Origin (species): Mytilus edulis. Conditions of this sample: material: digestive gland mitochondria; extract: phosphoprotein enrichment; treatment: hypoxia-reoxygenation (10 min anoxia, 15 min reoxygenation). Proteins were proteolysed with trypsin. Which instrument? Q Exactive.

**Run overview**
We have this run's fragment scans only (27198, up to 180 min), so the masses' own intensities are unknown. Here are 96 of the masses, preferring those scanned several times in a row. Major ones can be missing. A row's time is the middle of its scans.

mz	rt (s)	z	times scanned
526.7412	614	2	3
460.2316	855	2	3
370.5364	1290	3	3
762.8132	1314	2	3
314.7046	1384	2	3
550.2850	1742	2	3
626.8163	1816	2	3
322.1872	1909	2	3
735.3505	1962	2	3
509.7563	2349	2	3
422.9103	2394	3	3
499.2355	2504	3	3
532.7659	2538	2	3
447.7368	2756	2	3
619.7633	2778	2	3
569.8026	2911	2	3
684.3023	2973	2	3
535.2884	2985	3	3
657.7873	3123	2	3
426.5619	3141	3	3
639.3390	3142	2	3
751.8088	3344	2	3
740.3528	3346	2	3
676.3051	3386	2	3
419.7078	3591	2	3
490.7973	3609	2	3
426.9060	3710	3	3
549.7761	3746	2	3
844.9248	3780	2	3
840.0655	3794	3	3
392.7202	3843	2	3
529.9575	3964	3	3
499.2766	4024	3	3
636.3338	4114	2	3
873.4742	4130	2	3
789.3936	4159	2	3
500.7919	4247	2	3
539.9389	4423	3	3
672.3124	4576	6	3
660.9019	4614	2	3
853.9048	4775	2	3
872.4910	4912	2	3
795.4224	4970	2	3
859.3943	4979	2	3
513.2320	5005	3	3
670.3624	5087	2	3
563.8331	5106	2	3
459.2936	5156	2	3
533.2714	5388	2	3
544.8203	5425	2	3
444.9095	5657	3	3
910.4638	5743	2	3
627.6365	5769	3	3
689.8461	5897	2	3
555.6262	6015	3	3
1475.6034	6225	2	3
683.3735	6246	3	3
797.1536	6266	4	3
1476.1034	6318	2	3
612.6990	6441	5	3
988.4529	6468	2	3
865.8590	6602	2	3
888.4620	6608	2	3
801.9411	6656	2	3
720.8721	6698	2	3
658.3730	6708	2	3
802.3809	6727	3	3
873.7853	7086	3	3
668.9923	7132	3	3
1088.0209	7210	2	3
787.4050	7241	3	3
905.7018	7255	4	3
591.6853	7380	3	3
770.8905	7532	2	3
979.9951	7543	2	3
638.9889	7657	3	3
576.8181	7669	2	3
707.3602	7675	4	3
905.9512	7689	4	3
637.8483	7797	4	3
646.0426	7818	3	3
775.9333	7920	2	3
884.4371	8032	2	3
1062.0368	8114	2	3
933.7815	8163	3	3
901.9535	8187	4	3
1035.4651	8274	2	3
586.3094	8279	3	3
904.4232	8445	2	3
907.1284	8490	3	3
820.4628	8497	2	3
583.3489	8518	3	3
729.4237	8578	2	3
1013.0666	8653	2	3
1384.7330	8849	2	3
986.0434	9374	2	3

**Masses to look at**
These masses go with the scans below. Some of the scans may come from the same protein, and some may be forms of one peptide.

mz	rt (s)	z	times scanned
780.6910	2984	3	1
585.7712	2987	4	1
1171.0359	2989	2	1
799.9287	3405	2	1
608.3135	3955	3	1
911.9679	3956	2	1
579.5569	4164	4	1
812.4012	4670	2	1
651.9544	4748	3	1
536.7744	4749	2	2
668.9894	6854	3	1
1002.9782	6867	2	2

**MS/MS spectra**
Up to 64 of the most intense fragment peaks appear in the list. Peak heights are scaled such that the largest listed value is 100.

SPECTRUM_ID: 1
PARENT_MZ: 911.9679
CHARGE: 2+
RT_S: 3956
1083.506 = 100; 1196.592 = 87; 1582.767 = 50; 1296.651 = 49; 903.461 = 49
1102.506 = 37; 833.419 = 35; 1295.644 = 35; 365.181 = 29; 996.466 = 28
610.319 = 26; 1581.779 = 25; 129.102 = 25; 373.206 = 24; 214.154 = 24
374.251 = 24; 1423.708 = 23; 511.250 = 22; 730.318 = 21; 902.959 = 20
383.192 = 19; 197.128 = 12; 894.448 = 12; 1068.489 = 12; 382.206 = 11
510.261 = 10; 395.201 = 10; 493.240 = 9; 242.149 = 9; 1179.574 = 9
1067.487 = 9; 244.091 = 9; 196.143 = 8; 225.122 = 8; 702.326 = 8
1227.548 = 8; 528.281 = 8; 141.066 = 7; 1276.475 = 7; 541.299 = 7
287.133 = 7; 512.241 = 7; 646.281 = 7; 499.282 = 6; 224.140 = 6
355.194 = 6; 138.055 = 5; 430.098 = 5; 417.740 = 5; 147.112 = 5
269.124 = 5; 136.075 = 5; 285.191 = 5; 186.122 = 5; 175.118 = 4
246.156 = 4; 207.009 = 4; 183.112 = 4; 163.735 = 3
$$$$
Possible sequences:
1. QLGTQVLSYTENDRAK: 99%
From: H5p (J9QWJ4)
Interpreted peaks:
- y9+, 1083.506
- y10+, 1196.592
- y11+ M+1, 1296.651
- precursor-NH3++, 903.461
- y7+, 833.419
- y11+, 1295.644
- y8+, 996.466
- b6-NH3+, 610.319
- y14+, 1581.779
- y1-H2O+, 129.102
- a2+, 214.154
- y3+, 374.251
- y12+, 1423.708
- b5-NH3+, 511.250
- precursor-H2O++, 902.959
- b4-NH3+, 383.192
- b4-H2O+, 382.206
- b5-H2O+, 510.261
- b2+, 242.149
- y10-NH3+, 1179.574
- internal EN, 244.091
- b2-NH3+, 225.122
- b5+, 528.281
- internal GTQ, 287.133
- b2-H2O+, 224.140
- y1+, 147.112
- internal GTQ-H2O, 269.124
- imm. Y, 136.075

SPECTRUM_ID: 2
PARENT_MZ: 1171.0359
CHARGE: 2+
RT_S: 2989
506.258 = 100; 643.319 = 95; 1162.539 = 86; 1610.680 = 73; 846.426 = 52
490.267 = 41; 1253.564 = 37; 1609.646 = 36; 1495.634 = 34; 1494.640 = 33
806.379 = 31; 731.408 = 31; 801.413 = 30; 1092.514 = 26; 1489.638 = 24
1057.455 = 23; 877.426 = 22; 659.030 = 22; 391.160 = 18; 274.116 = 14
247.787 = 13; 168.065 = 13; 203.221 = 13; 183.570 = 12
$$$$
Possible sequences:
1. VKFDQIDNQC[Carbamidomethyl]TNAYHSQSGK via the M+1 peak: 80%
2. VKFDQIDN[Deamidated]QC[Carbamidomethyl]TNAYHSQSGK: 5%
Deamidation and a 13C precursor both add about 1 Da.
From: H5p (J9QWJ4)
Interpreted peaks for the first candidate:
- y5+, 506.258
- y6+, 643.319
- b7+, 846.426
- b4+, 490.267
- y14+, 1609.646
- y13+ M+1, 1495.634
- y13+, 1494.640
- y7+, 806.379
- b6+, 731.408
- y10+, 1092.514
- y8+, 877.426
- internal FDQ, 391.160

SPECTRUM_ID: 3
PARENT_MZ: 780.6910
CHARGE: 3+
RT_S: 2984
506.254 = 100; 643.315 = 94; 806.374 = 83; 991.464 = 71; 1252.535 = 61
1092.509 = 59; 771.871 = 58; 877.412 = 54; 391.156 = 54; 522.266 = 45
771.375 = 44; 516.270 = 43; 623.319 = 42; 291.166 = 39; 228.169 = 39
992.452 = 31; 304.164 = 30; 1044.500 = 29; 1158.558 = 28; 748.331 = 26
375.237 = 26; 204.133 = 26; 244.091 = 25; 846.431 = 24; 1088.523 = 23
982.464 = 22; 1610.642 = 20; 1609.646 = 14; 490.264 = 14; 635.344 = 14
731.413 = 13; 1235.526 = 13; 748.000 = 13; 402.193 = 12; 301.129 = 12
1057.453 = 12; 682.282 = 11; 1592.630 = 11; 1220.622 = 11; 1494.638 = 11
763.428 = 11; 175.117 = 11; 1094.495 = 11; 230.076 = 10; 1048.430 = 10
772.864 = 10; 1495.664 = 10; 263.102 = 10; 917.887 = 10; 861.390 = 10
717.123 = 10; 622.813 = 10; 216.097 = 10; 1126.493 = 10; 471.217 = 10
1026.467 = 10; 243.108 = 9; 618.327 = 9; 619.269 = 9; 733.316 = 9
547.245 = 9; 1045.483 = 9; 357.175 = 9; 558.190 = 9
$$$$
Possible sequences:
1. VKFDQIDNQC[Carbamidomethyl]TNAYHSQSGK: 99%
From: H5p (J9QWJ4)
Interpreted peaks:
- y5+, 506.254
- y6+, 643.315
- y7+, 806.374
- y9+, 991.464
- y11+, 1252.535
- y10+, 1092.509
- y8+, 877.412
- internal FDQ, 391.156
- y3+, 291.166
- b2+, 228.169
- b3+, 375.237
- y2+, 204.133
- internal DQ, 244.091
- b7+, 846.431
- b9+, 1088.523
- y14+ M+1, 1610.642
- y14+, 1609.646
- b4+, 490.264
- b6+, 731.413
- y11-NH3+, 1235.526
- y4-NH3+, 402.193
- internal YH, 301.129
- y12-NH3++, 682.282
- y14-NH3+, 1592.630
- y13+, 1494.638
- internal DN, 230.076
- y18-NH3++, 1048.430
- internal FD, 263.102
- internal TN, 216.097
- internal QIDN, 471.217
- internal NQ, 243.108
- b5+, 618.327
- internal DQI, 357.175

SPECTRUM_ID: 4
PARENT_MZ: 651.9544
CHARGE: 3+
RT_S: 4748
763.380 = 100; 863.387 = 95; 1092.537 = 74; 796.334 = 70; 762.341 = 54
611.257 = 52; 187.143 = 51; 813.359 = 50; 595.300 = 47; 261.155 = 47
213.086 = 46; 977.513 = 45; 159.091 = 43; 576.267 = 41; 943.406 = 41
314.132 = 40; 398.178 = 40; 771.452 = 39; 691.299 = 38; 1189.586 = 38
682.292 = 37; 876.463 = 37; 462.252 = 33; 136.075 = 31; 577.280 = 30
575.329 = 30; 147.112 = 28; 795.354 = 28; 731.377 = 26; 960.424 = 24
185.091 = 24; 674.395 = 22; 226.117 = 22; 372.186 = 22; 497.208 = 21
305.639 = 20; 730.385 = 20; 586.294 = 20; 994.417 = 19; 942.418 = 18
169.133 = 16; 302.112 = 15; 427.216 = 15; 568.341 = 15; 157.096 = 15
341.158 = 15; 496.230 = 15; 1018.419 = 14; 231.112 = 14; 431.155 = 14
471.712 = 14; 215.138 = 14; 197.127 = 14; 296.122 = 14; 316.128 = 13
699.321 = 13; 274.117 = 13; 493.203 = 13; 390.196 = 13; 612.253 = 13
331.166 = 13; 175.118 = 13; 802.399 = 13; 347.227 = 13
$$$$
Possible sequences:
1. QFTHNANFMTADWENK: 99%
From: H5p (J9QWJ4)
Interpreted peaks:
- y7+, 863.387
- b7-NH3+, 796.334
- y6+, 762.341
- b5-NH3+, 611.257
- b7+, 813.359
- y2+, 261.155
- imm. W, 159.091
- y4+, 576.267
- b8-NH3+, 943.406
- b7-H2O++, 398.178
- y5+, 691.299
- b6-NH3+, 682.292
- y1+, 147.112
- b7-H2O+, 795.354
- b8+, 960.424
- y3-H2O+, 372.186
- b4-NH3+, 497.208
- b5-H2O++, 305.639
- y8+, 994.417
- b8-H2O+, 942.418
- internal DW, 302.112
- b6-H2O++, 341.158
- b4-H2O+, 496.230
- internal DWE, 431.155
- b8-H2O++, 471.712
- internal WE, 316.128
- b6+, 699.321
- internal DW-CO, 274.117
- y3+, 390.196

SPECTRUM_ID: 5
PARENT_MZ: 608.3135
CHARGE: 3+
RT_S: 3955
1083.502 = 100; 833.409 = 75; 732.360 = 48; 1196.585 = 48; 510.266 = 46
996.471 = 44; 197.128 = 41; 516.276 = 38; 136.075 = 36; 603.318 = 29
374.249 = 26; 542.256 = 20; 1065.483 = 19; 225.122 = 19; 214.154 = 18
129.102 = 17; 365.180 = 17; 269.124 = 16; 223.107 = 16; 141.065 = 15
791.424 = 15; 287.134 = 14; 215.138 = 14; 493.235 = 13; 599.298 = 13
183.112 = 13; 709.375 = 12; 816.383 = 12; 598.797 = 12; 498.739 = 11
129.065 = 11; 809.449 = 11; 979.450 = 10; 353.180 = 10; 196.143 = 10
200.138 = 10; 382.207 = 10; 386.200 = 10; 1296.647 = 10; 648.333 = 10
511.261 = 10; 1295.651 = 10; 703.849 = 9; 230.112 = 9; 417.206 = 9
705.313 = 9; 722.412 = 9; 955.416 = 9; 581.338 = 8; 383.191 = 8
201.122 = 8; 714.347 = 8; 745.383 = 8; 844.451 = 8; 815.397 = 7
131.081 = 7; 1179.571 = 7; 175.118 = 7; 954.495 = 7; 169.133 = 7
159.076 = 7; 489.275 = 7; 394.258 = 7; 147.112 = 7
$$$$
The same neutral mass as scan 1, at another charge and at about the same time. The peaks in common include that scan's y1+, y3+, y7+, y8+, y9+, y10+ and y11+.
Possible sequences:
1. QLGTQVLSYTENDRAK: 99%
From: H5p (J9QWJ4)
Interpreted peaks:
- y9+, 1083.502
- y7+, 833.409
- y6+, 732.360
- y10+, 1196.585
- b5-H2O+, 510.266
- y8+, 996.471
- imm. Y, 136.075
- y5+, 603.318
- y3+, 374.249
- y9++, 542.256
- y9-H2O+, 1065.483
- b2-NH3+, 225.122
- a2+, 214.154
- y1-H2O+, 129.102
- internal GTQ-H2O, 269.124
- internal GT-H2O, 141.065
- internal GTQ, 287.134
- y10++ M+1, 599.298
- y7-NH3+, 816.383
- y10++, 598.797
- y8++, 498.739
- b8-H2O+, 809.449
- y8-NH3+, 979.450
- y2-H2O+, 200.138
- b4-H2O+, 382.207
- internal GTQV, 386.200
- y11+ M+1, 1296.647
- y11++, 648.333
- y11+, 1295.651
- y12-NH3++, 703.849
- internal TQ, 230.112
- y7++, 417.206
- b7-H2O+, 722.412
- b4-NH3+, 383.191
- y2-NH3+, 201.122
- y6-H2O+, 714.347
- y7-H2O+, 815.397
- internal GT-CO, 131.081
- internal GT, 159.076
- y4+, 489.275
- y1+, 147.112

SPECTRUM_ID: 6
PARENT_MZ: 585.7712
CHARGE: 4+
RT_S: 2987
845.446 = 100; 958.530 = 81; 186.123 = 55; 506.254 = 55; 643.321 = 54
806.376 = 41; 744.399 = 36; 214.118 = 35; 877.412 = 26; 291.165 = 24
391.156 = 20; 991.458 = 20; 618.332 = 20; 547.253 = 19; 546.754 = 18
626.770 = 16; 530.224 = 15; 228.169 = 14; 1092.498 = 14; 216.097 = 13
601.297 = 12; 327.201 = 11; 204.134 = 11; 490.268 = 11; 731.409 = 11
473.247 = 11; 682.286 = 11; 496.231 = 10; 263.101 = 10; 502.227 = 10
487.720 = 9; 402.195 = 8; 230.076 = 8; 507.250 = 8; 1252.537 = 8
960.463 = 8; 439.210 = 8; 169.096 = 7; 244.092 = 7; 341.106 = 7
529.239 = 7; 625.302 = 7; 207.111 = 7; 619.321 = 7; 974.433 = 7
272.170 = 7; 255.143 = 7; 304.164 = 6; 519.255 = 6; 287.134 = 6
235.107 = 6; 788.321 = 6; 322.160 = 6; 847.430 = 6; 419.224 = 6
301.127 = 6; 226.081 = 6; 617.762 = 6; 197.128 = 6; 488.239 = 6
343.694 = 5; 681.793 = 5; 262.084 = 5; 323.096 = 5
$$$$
Same neutral mass as scan 3, at another charge and at about the same time. The peaks in common include that scan's y2+, y3+, y5+, y7+, y8+, y9+, y10+ and y11+.
Possible sequences:
1. VKFDQIDNQC[Carbamidomethyl]TNAYHSQSGK: 99%
From: H5p (J9QWJ4)
Interpreted peaks:
- y2-H2O+, 186.123
- y5+, 506.254
- y7+, 806.376
- y8+, 877.412
- y3+, 291.165
- y9+, 991.458
- y10++ M+1, 547.253
- y10++, 546.754
- y11++, 626.770
- b2+, 228.169
- y10+, 1092.498
- internal TN, 216.097
- b5-NH3+, 601.297
- y2+, 204.134
- b4+, 490.268
- b6+, 731.409
- y12-NH3++, 682.286
- y9++, 496.231
- internal FD, 263.101
- y9-NH3++, 487.720
- y4-NH3+, 402.195
- internal DN, 230.076
- y11+, 1252.537
- y8++, 439.210
- internal DQ, 244.092
- y6-H2O+, 625.302
- internal AY-CO, 207.111
- y9-NH3+, 974.433
- internal KFDQ, 519.255
- internal TNA, 287.134
- internal AY, 235.107
- y6++, 322.160
- y4+, 419.224
- internal YH, 301.127
- y11-H2O++, 617.762
- y5-H2O+, 488.239
- y12-H2O++, 681.793
- internal C[Carbamidomethyl]T, 262.084

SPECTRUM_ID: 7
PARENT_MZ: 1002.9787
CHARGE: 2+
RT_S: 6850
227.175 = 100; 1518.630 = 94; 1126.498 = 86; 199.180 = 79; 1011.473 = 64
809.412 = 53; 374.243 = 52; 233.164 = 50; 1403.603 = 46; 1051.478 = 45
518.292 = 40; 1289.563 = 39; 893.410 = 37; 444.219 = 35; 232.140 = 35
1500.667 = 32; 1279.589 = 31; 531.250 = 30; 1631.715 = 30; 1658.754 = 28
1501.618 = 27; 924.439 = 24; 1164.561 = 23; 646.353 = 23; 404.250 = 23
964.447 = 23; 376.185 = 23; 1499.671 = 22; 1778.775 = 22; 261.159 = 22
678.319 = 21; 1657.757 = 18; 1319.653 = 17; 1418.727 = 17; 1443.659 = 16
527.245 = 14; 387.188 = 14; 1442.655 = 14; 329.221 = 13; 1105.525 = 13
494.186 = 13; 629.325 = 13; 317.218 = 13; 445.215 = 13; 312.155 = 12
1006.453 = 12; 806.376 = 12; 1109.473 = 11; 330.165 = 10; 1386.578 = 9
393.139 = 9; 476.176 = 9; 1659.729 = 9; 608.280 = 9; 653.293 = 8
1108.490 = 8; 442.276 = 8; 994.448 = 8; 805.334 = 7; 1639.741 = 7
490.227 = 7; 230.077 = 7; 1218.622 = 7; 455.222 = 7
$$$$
Possible sequences:
1. LIFIDNYDSDYQNSGLK: 50%
2. IIFIDNYDSDYQNSGLK: 50%
The sequence fits with Ile and with Leu.
From: H5p (J9QWJ4)
Interpreted peaks for the first candidate:
- b2+, 227.175
- y13+, 1518.630
- y10+, 1126.498
- a2+, 199.180
- y9+, 1011.473
- y7+, 809.412
- b3+, 374.243
- internal IF-CO, 233.164
- y12+, 1403.603
- y5+, 518.292
- y11+, 1289.563
- y14+, 1631.715
- y8+, 924.439
- y6+, 646.353
- y4+, 404.250
- internal FID, 376.185
- y15+, 1778.775
- internal IF, 261.159
- internal SDYQ, 494.186
- y6-NH3+, 629.325
- y3+, 317.218
- y10-NH3+, 1109.473
- y12-NH3+, 1386.578
- internal DNY, 393.139
- y10-H2O+, 1108.490
- y9-NH3+, 994.448
- internal FIDN, 490.227
- internal DN, 230.077

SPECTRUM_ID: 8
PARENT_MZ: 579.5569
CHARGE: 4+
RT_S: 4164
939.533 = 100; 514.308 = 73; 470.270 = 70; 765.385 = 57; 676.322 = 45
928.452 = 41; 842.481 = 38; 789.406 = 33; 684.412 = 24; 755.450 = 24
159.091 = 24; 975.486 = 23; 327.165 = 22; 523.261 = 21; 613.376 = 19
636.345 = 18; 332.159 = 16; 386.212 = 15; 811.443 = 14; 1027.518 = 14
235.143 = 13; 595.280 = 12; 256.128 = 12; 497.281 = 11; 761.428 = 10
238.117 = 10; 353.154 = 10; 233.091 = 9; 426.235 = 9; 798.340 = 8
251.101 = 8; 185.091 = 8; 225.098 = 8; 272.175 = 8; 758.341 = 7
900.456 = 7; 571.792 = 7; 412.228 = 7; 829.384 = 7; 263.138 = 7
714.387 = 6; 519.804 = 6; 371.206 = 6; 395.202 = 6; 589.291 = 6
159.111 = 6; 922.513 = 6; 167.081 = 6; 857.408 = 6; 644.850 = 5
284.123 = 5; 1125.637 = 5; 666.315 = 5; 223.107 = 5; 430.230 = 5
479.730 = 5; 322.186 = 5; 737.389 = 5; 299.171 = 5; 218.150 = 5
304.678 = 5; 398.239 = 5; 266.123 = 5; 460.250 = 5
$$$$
Possible sequences:
1. AVSHQLEYVYSVPSAAVPNRK: 99%
From: H5p (J9QWJ4)
Interpreted peaks:
- y9+, 939.533
- y4+, 514.308
- y9++, 470.270
- b7+, 765.385
- b8+, 928.452
- y8+, 842.481
- y6+, 684.412
- y7+, 755.450
- internal PSAA, 327.165
- b5+, 523.261
- y5+, 613.376
- b6+, 636.345
- b9+, 1027.518
- internal YV-CO, 235.143
- internal PSA, 256.128
- y4-NH3+, 497.281
- internal PSA-H2O, 238.117
- internal SHQ, 353.154
- internal YS-H2O, 233.091
- internal PSAAV, 426.235
- internal YS, 251.101
- internal PS, 185.091
- internal SH, 225.098
- a8+, 900.456
- internal YV, 263.138
- y10++, 519.804
- b4+, 395.202
- y9-NH3+, 922.513
- internal PS-H2O, 167.081
- y12++, 644.850
- y11+, 1125.637
- internal YS-CO, 223.107
- a7+, 737.389
- internal HQ, 266.123

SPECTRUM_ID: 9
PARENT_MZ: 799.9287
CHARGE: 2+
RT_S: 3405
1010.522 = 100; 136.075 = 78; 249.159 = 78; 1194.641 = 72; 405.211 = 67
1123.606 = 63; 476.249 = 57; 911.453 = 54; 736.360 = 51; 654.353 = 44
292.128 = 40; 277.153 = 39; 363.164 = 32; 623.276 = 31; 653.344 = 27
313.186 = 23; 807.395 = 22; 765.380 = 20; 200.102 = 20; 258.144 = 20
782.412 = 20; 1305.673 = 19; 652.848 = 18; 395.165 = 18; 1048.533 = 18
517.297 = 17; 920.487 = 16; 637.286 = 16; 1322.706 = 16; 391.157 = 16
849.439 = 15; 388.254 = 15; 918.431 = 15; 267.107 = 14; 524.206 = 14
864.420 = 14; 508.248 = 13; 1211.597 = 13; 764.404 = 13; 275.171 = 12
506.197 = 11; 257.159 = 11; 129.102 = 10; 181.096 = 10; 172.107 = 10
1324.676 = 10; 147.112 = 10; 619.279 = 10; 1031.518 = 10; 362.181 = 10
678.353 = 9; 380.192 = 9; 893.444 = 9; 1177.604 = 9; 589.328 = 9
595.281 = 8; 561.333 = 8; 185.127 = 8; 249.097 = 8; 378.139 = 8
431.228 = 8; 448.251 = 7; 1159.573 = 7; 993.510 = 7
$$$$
Possible sequences:
1. LYQAIVEQHEIQK: 99%
From: H5p (J9QWJ4)
Interpreted peaks:
- y8+, 1010.522
- imm. Y, 136.075
- a2+, 249.159
- y10+, 1194.641
- b3+, 405.211
- y9+, 1123.606
- b4+, 476.249
- y7+, 911.453
- y5+, 654.353
- internal YQ, 292.128
- b2+, 277.153
- internal YQA, 363.164
- y11-NH3++, 653.344
- internal QAI, 313.186
- y6-NH3+, 765.380
- internal QA, 200.102
- y2-NH3+, 258.144
- y6+, 782.412
- y11-NH3+, 1305.673
- y11-H2O++, 652.848
- internal EQH, 395.165
- y4+, 517.297
- y11+, 1322.706
- y3+, 388.254
- internal HE, 267.107
- internal EQHE, 524.206
- internal QHEI, 508.248
- b10+, 1211.597
- y6-H2O+, 764.404
- y2+, 275.171
- y2-H2O+, 257.159
- y1-H2O+, 129.102
- internal QA-CO, 172.107
- b11+, 1324.676
- y1+, 147.112
- internal HEI-H2O, 362.181
- internal HEI, 380.192
- y7-H2O+, 893.444
- y10-NH3+, 1177.604
- b5+, 589.328
- a5+, 561.333
- internal AI, 185.127
- internal HE-H2O, 249.097
- a4+, 448.251

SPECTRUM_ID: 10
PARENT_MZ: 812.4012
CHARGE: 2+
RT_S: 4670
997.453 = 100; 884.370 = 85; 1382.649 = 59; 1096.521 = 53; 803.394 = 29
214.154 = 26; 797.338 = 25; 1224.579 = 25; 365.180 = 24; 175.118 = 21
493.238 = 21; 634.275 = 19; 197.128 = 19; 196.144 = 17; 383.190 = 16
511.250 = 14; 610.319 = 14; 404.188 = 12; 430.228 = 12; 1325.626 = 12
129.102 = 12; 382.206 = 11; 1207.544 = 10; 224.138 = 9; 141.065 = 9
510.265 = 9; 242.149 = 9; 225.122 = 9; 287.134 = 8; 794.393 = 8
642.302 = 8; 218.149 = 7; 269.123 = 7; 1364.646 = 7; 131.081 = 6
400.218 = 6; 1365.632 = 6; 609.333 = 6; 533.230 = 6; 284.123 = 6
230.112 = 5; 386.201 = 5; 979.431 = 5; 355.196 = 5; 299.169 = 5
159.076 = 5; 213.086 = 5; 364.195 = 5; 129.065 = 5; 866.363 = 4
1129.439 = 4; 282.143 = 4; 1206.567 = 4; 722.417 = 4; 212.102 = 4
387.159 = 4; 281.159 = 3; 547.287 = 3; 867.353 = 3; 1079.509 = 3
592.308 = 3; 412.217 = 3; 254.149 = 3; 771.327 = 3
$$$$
Relative to scan 5, the neutral mass is about 199.13 Da lighter. Moved by the same mass: that scan's y3+ to 175.118 (y1+ here), y5+ to 404.188 (y3+ here), y6+ to 533.230 (y4+ here), y7+ to 634.275 (y5+ here), y8+ to 797.338 (y6+ here).
Possible sequences:
1. QLGTQVLSYTENDR: 99%
From: H5p (J9QWJ4)
Interpreted peaks:
- y8+, 997.453
- y7+, 884.370
- y12+, 1382.649
- y9+, 1096.521
- precursor-H2O++, 803.394
- a2+, 214.154
- y6+, 797.338
- y10+, 1224.579
- y1+, 175.118
- y5+, 634.275
- b4-NH3+, 383.190
- b5-NH3+, 511.250
- b6-NH3+, 610.319
- y3+, 404.188
- y11+, 1325.626
- b4-H2O+, 382.206
- y10-NH3+, 1207.544
- b2-H2O+, 224.138
- internal GT-H2O, 141.065
- b5-H2O+, 510.265
- b2+, 242.149
- b2-NH3+, 225.122
- internal GTQ, 287.134
- internal GTQ-H2O, 269.123
- y12-H2O+, 1364.646
- internal GT-CO, 131.081
- b4+, 400.218
- y12-NH3+, 1365.632
- b6-H2O+, 609.333
- y4+, 533.230
- internal TQ, 230.112
- internal GTQV, 386.201
- b3+, 299.169
- internal GT, 159.076
- y7-H2O+, 866.363
- b3-NH3+, 282.143
- y10-H2O+, 1206.567
- b7-H2O+, 722.417
- internal TQ-H2O, 212.102
- y3-NH3+, 387.159
- b3-H2O+, 281.159

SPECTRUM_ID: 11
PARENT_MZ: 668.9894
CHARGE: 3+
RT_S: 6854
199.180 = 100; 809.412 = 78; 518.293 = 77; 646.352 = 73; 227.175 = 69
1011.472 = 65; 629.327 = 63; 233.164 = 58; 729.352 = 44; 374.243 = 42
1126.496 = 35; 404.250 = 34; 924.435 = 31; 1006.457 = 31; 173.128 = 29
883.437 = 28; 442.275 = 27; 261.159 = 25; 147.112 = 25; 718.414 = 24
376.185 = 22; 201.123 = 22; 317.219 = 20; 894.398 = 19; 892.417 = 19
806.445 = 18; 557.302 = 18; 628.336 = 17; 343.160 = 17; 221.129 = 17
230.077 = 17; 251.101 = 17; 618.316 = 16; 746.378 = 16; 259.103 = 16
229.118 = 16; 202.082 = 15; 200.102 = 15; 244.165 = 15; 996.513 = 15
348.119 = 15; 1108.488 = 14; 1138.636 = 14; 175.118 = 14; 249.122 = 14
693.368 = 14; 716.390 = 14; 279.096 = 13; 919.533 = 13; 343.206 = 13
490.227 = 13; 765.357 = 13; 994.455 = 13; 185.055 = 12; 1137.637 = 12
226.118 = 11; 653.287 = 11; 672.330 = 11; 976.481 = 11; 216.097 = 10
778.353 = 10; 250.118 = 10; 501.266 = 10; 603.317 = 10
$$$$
Possible sequences:
1. LIFIDNYDSDYQNSGLK: 50%
2. IIFIDNYDSDYQNSGLK: 50%
The sequence fits with Ile and with Leu.
From: H5p (J9QWJ4)
Interpreted peaks for the first candidate:
- a2+, 199.180
- y7+, 809.412
- y5+, 518.293
- y6+, 646.352
- b2+, 227.175
- y9+, 1011.472
- y6-NH3+, 629.327
- internal IF-CO, 233.164
- b3+, 374.243
- y10+, 1126.496
- y4+, 404.250
- y8+, 924.435
- internal IF, 261.159
- y1+, 147.112
- internal FID, 376.185
- internal ID-CO, 201.123
- y3+, 317.219
- y6-H2O+, 628.336
- internal IDN, 343.160
- internal DN, 230.077
- internal YD-CO, 251.101
- internal NSG, 259.103
- internal ID, 229.118
- internal NS, 202.082
- y10-H2O+, 1108.488
- b6+, 716.390
- internal YD, 279.096
- internal FIDN, 490.227
- y9-NH3+, 994.455
- b8-H2O+, 976.481
- y5-NH3+, 501.266

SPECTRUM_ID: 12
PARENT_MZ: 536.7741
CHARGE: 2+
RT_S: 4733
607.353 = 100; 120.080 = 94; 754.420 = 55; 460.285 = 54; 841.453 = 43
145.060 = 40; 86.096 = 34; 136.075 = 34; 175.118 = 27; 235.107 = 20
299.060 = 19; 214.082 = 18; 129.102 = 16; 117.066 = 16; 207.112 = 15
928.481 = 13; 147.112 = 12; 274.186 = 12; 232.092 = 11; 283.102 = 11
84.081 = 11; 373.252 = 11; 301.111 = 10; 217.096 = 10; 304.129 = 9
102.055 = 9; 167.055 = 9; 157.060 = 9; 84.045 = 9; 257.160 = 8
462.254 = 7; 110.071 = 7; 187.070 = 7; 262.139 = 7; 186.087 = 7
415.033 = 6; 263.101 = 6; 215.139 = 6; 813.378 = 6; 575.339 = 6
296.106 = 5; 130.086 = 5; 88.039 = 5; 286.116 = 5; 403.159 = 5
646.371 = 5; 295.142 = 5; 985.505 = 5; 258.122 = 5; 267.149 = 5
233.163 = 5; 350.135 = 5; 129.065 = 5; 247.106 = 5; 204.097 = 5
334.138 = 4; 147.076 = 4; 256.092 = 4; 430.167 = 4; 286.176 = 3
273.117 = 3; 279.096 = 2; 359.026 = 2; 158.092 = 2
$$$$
Possible sequences:
1. SGSSFFSVVR: 99%
From: H5p (J9QWJ4)
Interpreted peaks:
- y5+, 607.353
- imm. F, 120.080
- y6+, 754.420
- y4+, 460.285
- y7+, 841.453
- b2+, 145.060
- y1+, 175.118
- internal SF, 235.107
- b3-H2O+, 214.082
- a2+, 117.066
- internal SF-CO, 207.112
- y8+, 928.481
- y2+, 274.186
- b3+, 232.092
- y3+, 373.252
- b4-H2O+, 301.111
- internal SF-H2O, 217.096
- y2-NH3+, 257.160
- internal FF, 295.142
- y9+, 985.505
- internal FF-CO, 267.149
- a3+, 204.097
- internal SVV, 286.176
- y1-NH3+, 158.092

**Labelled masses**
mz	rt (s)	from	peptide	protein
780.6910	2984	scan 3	VKFDQIDNQC[Carbamidomethyl]TNAYHSQSGK	H5p (J9QWJ4)
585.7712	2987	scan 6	VKFDQIDNQC[Carbamidomethyl]TNAYHSQSGK	H5p (J9QWJ4)
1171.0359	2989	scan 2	VKFDQIDNQC[Carbamidomethyl]TNAYHSQSGK via the M+1 peak (uncertain)	H5p (J9QWJ4)
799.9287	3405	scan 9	LYQAIVEQHEIQK	H5p (J9QWJ4)
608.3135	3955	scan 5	QLGTQVLSYTENDRAK	H5p (J9QWJ4)
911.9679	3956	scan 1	QLGTQVLSYTENDRAK	H5p (J9QWJ4)
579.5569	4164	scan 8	AVSHQLEYVYSVPSAAVPNRK	H5p (J9QWJ4)
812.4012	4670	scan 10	QLGTQVLSYTENDR	H5p (J9QWJ4)
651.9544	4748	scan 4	QFTHNANFMTADWENK	H5p (J9QWJ4)
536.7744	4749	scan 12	SGSSFFSVVR	H5p (J9QWJ4)
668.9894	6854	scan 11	LIFIDNYDSDYQNSGLK (I or L uncertain)	H5p (J9QWJ4)
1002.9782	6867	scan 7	LIFIDNYDSDYQNSGLK (I or L uncertain)	H5p (J9QWJ4)

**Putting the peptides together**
- Scans 1, 2, 3, 4, 5, 6, 7, 8, 9, 10, 11 and 12: 8 peptides of H5p (J9QWJ4). These scans cover residues 49-115, 142-157, 163-182 and 302-311 of its 357 residues.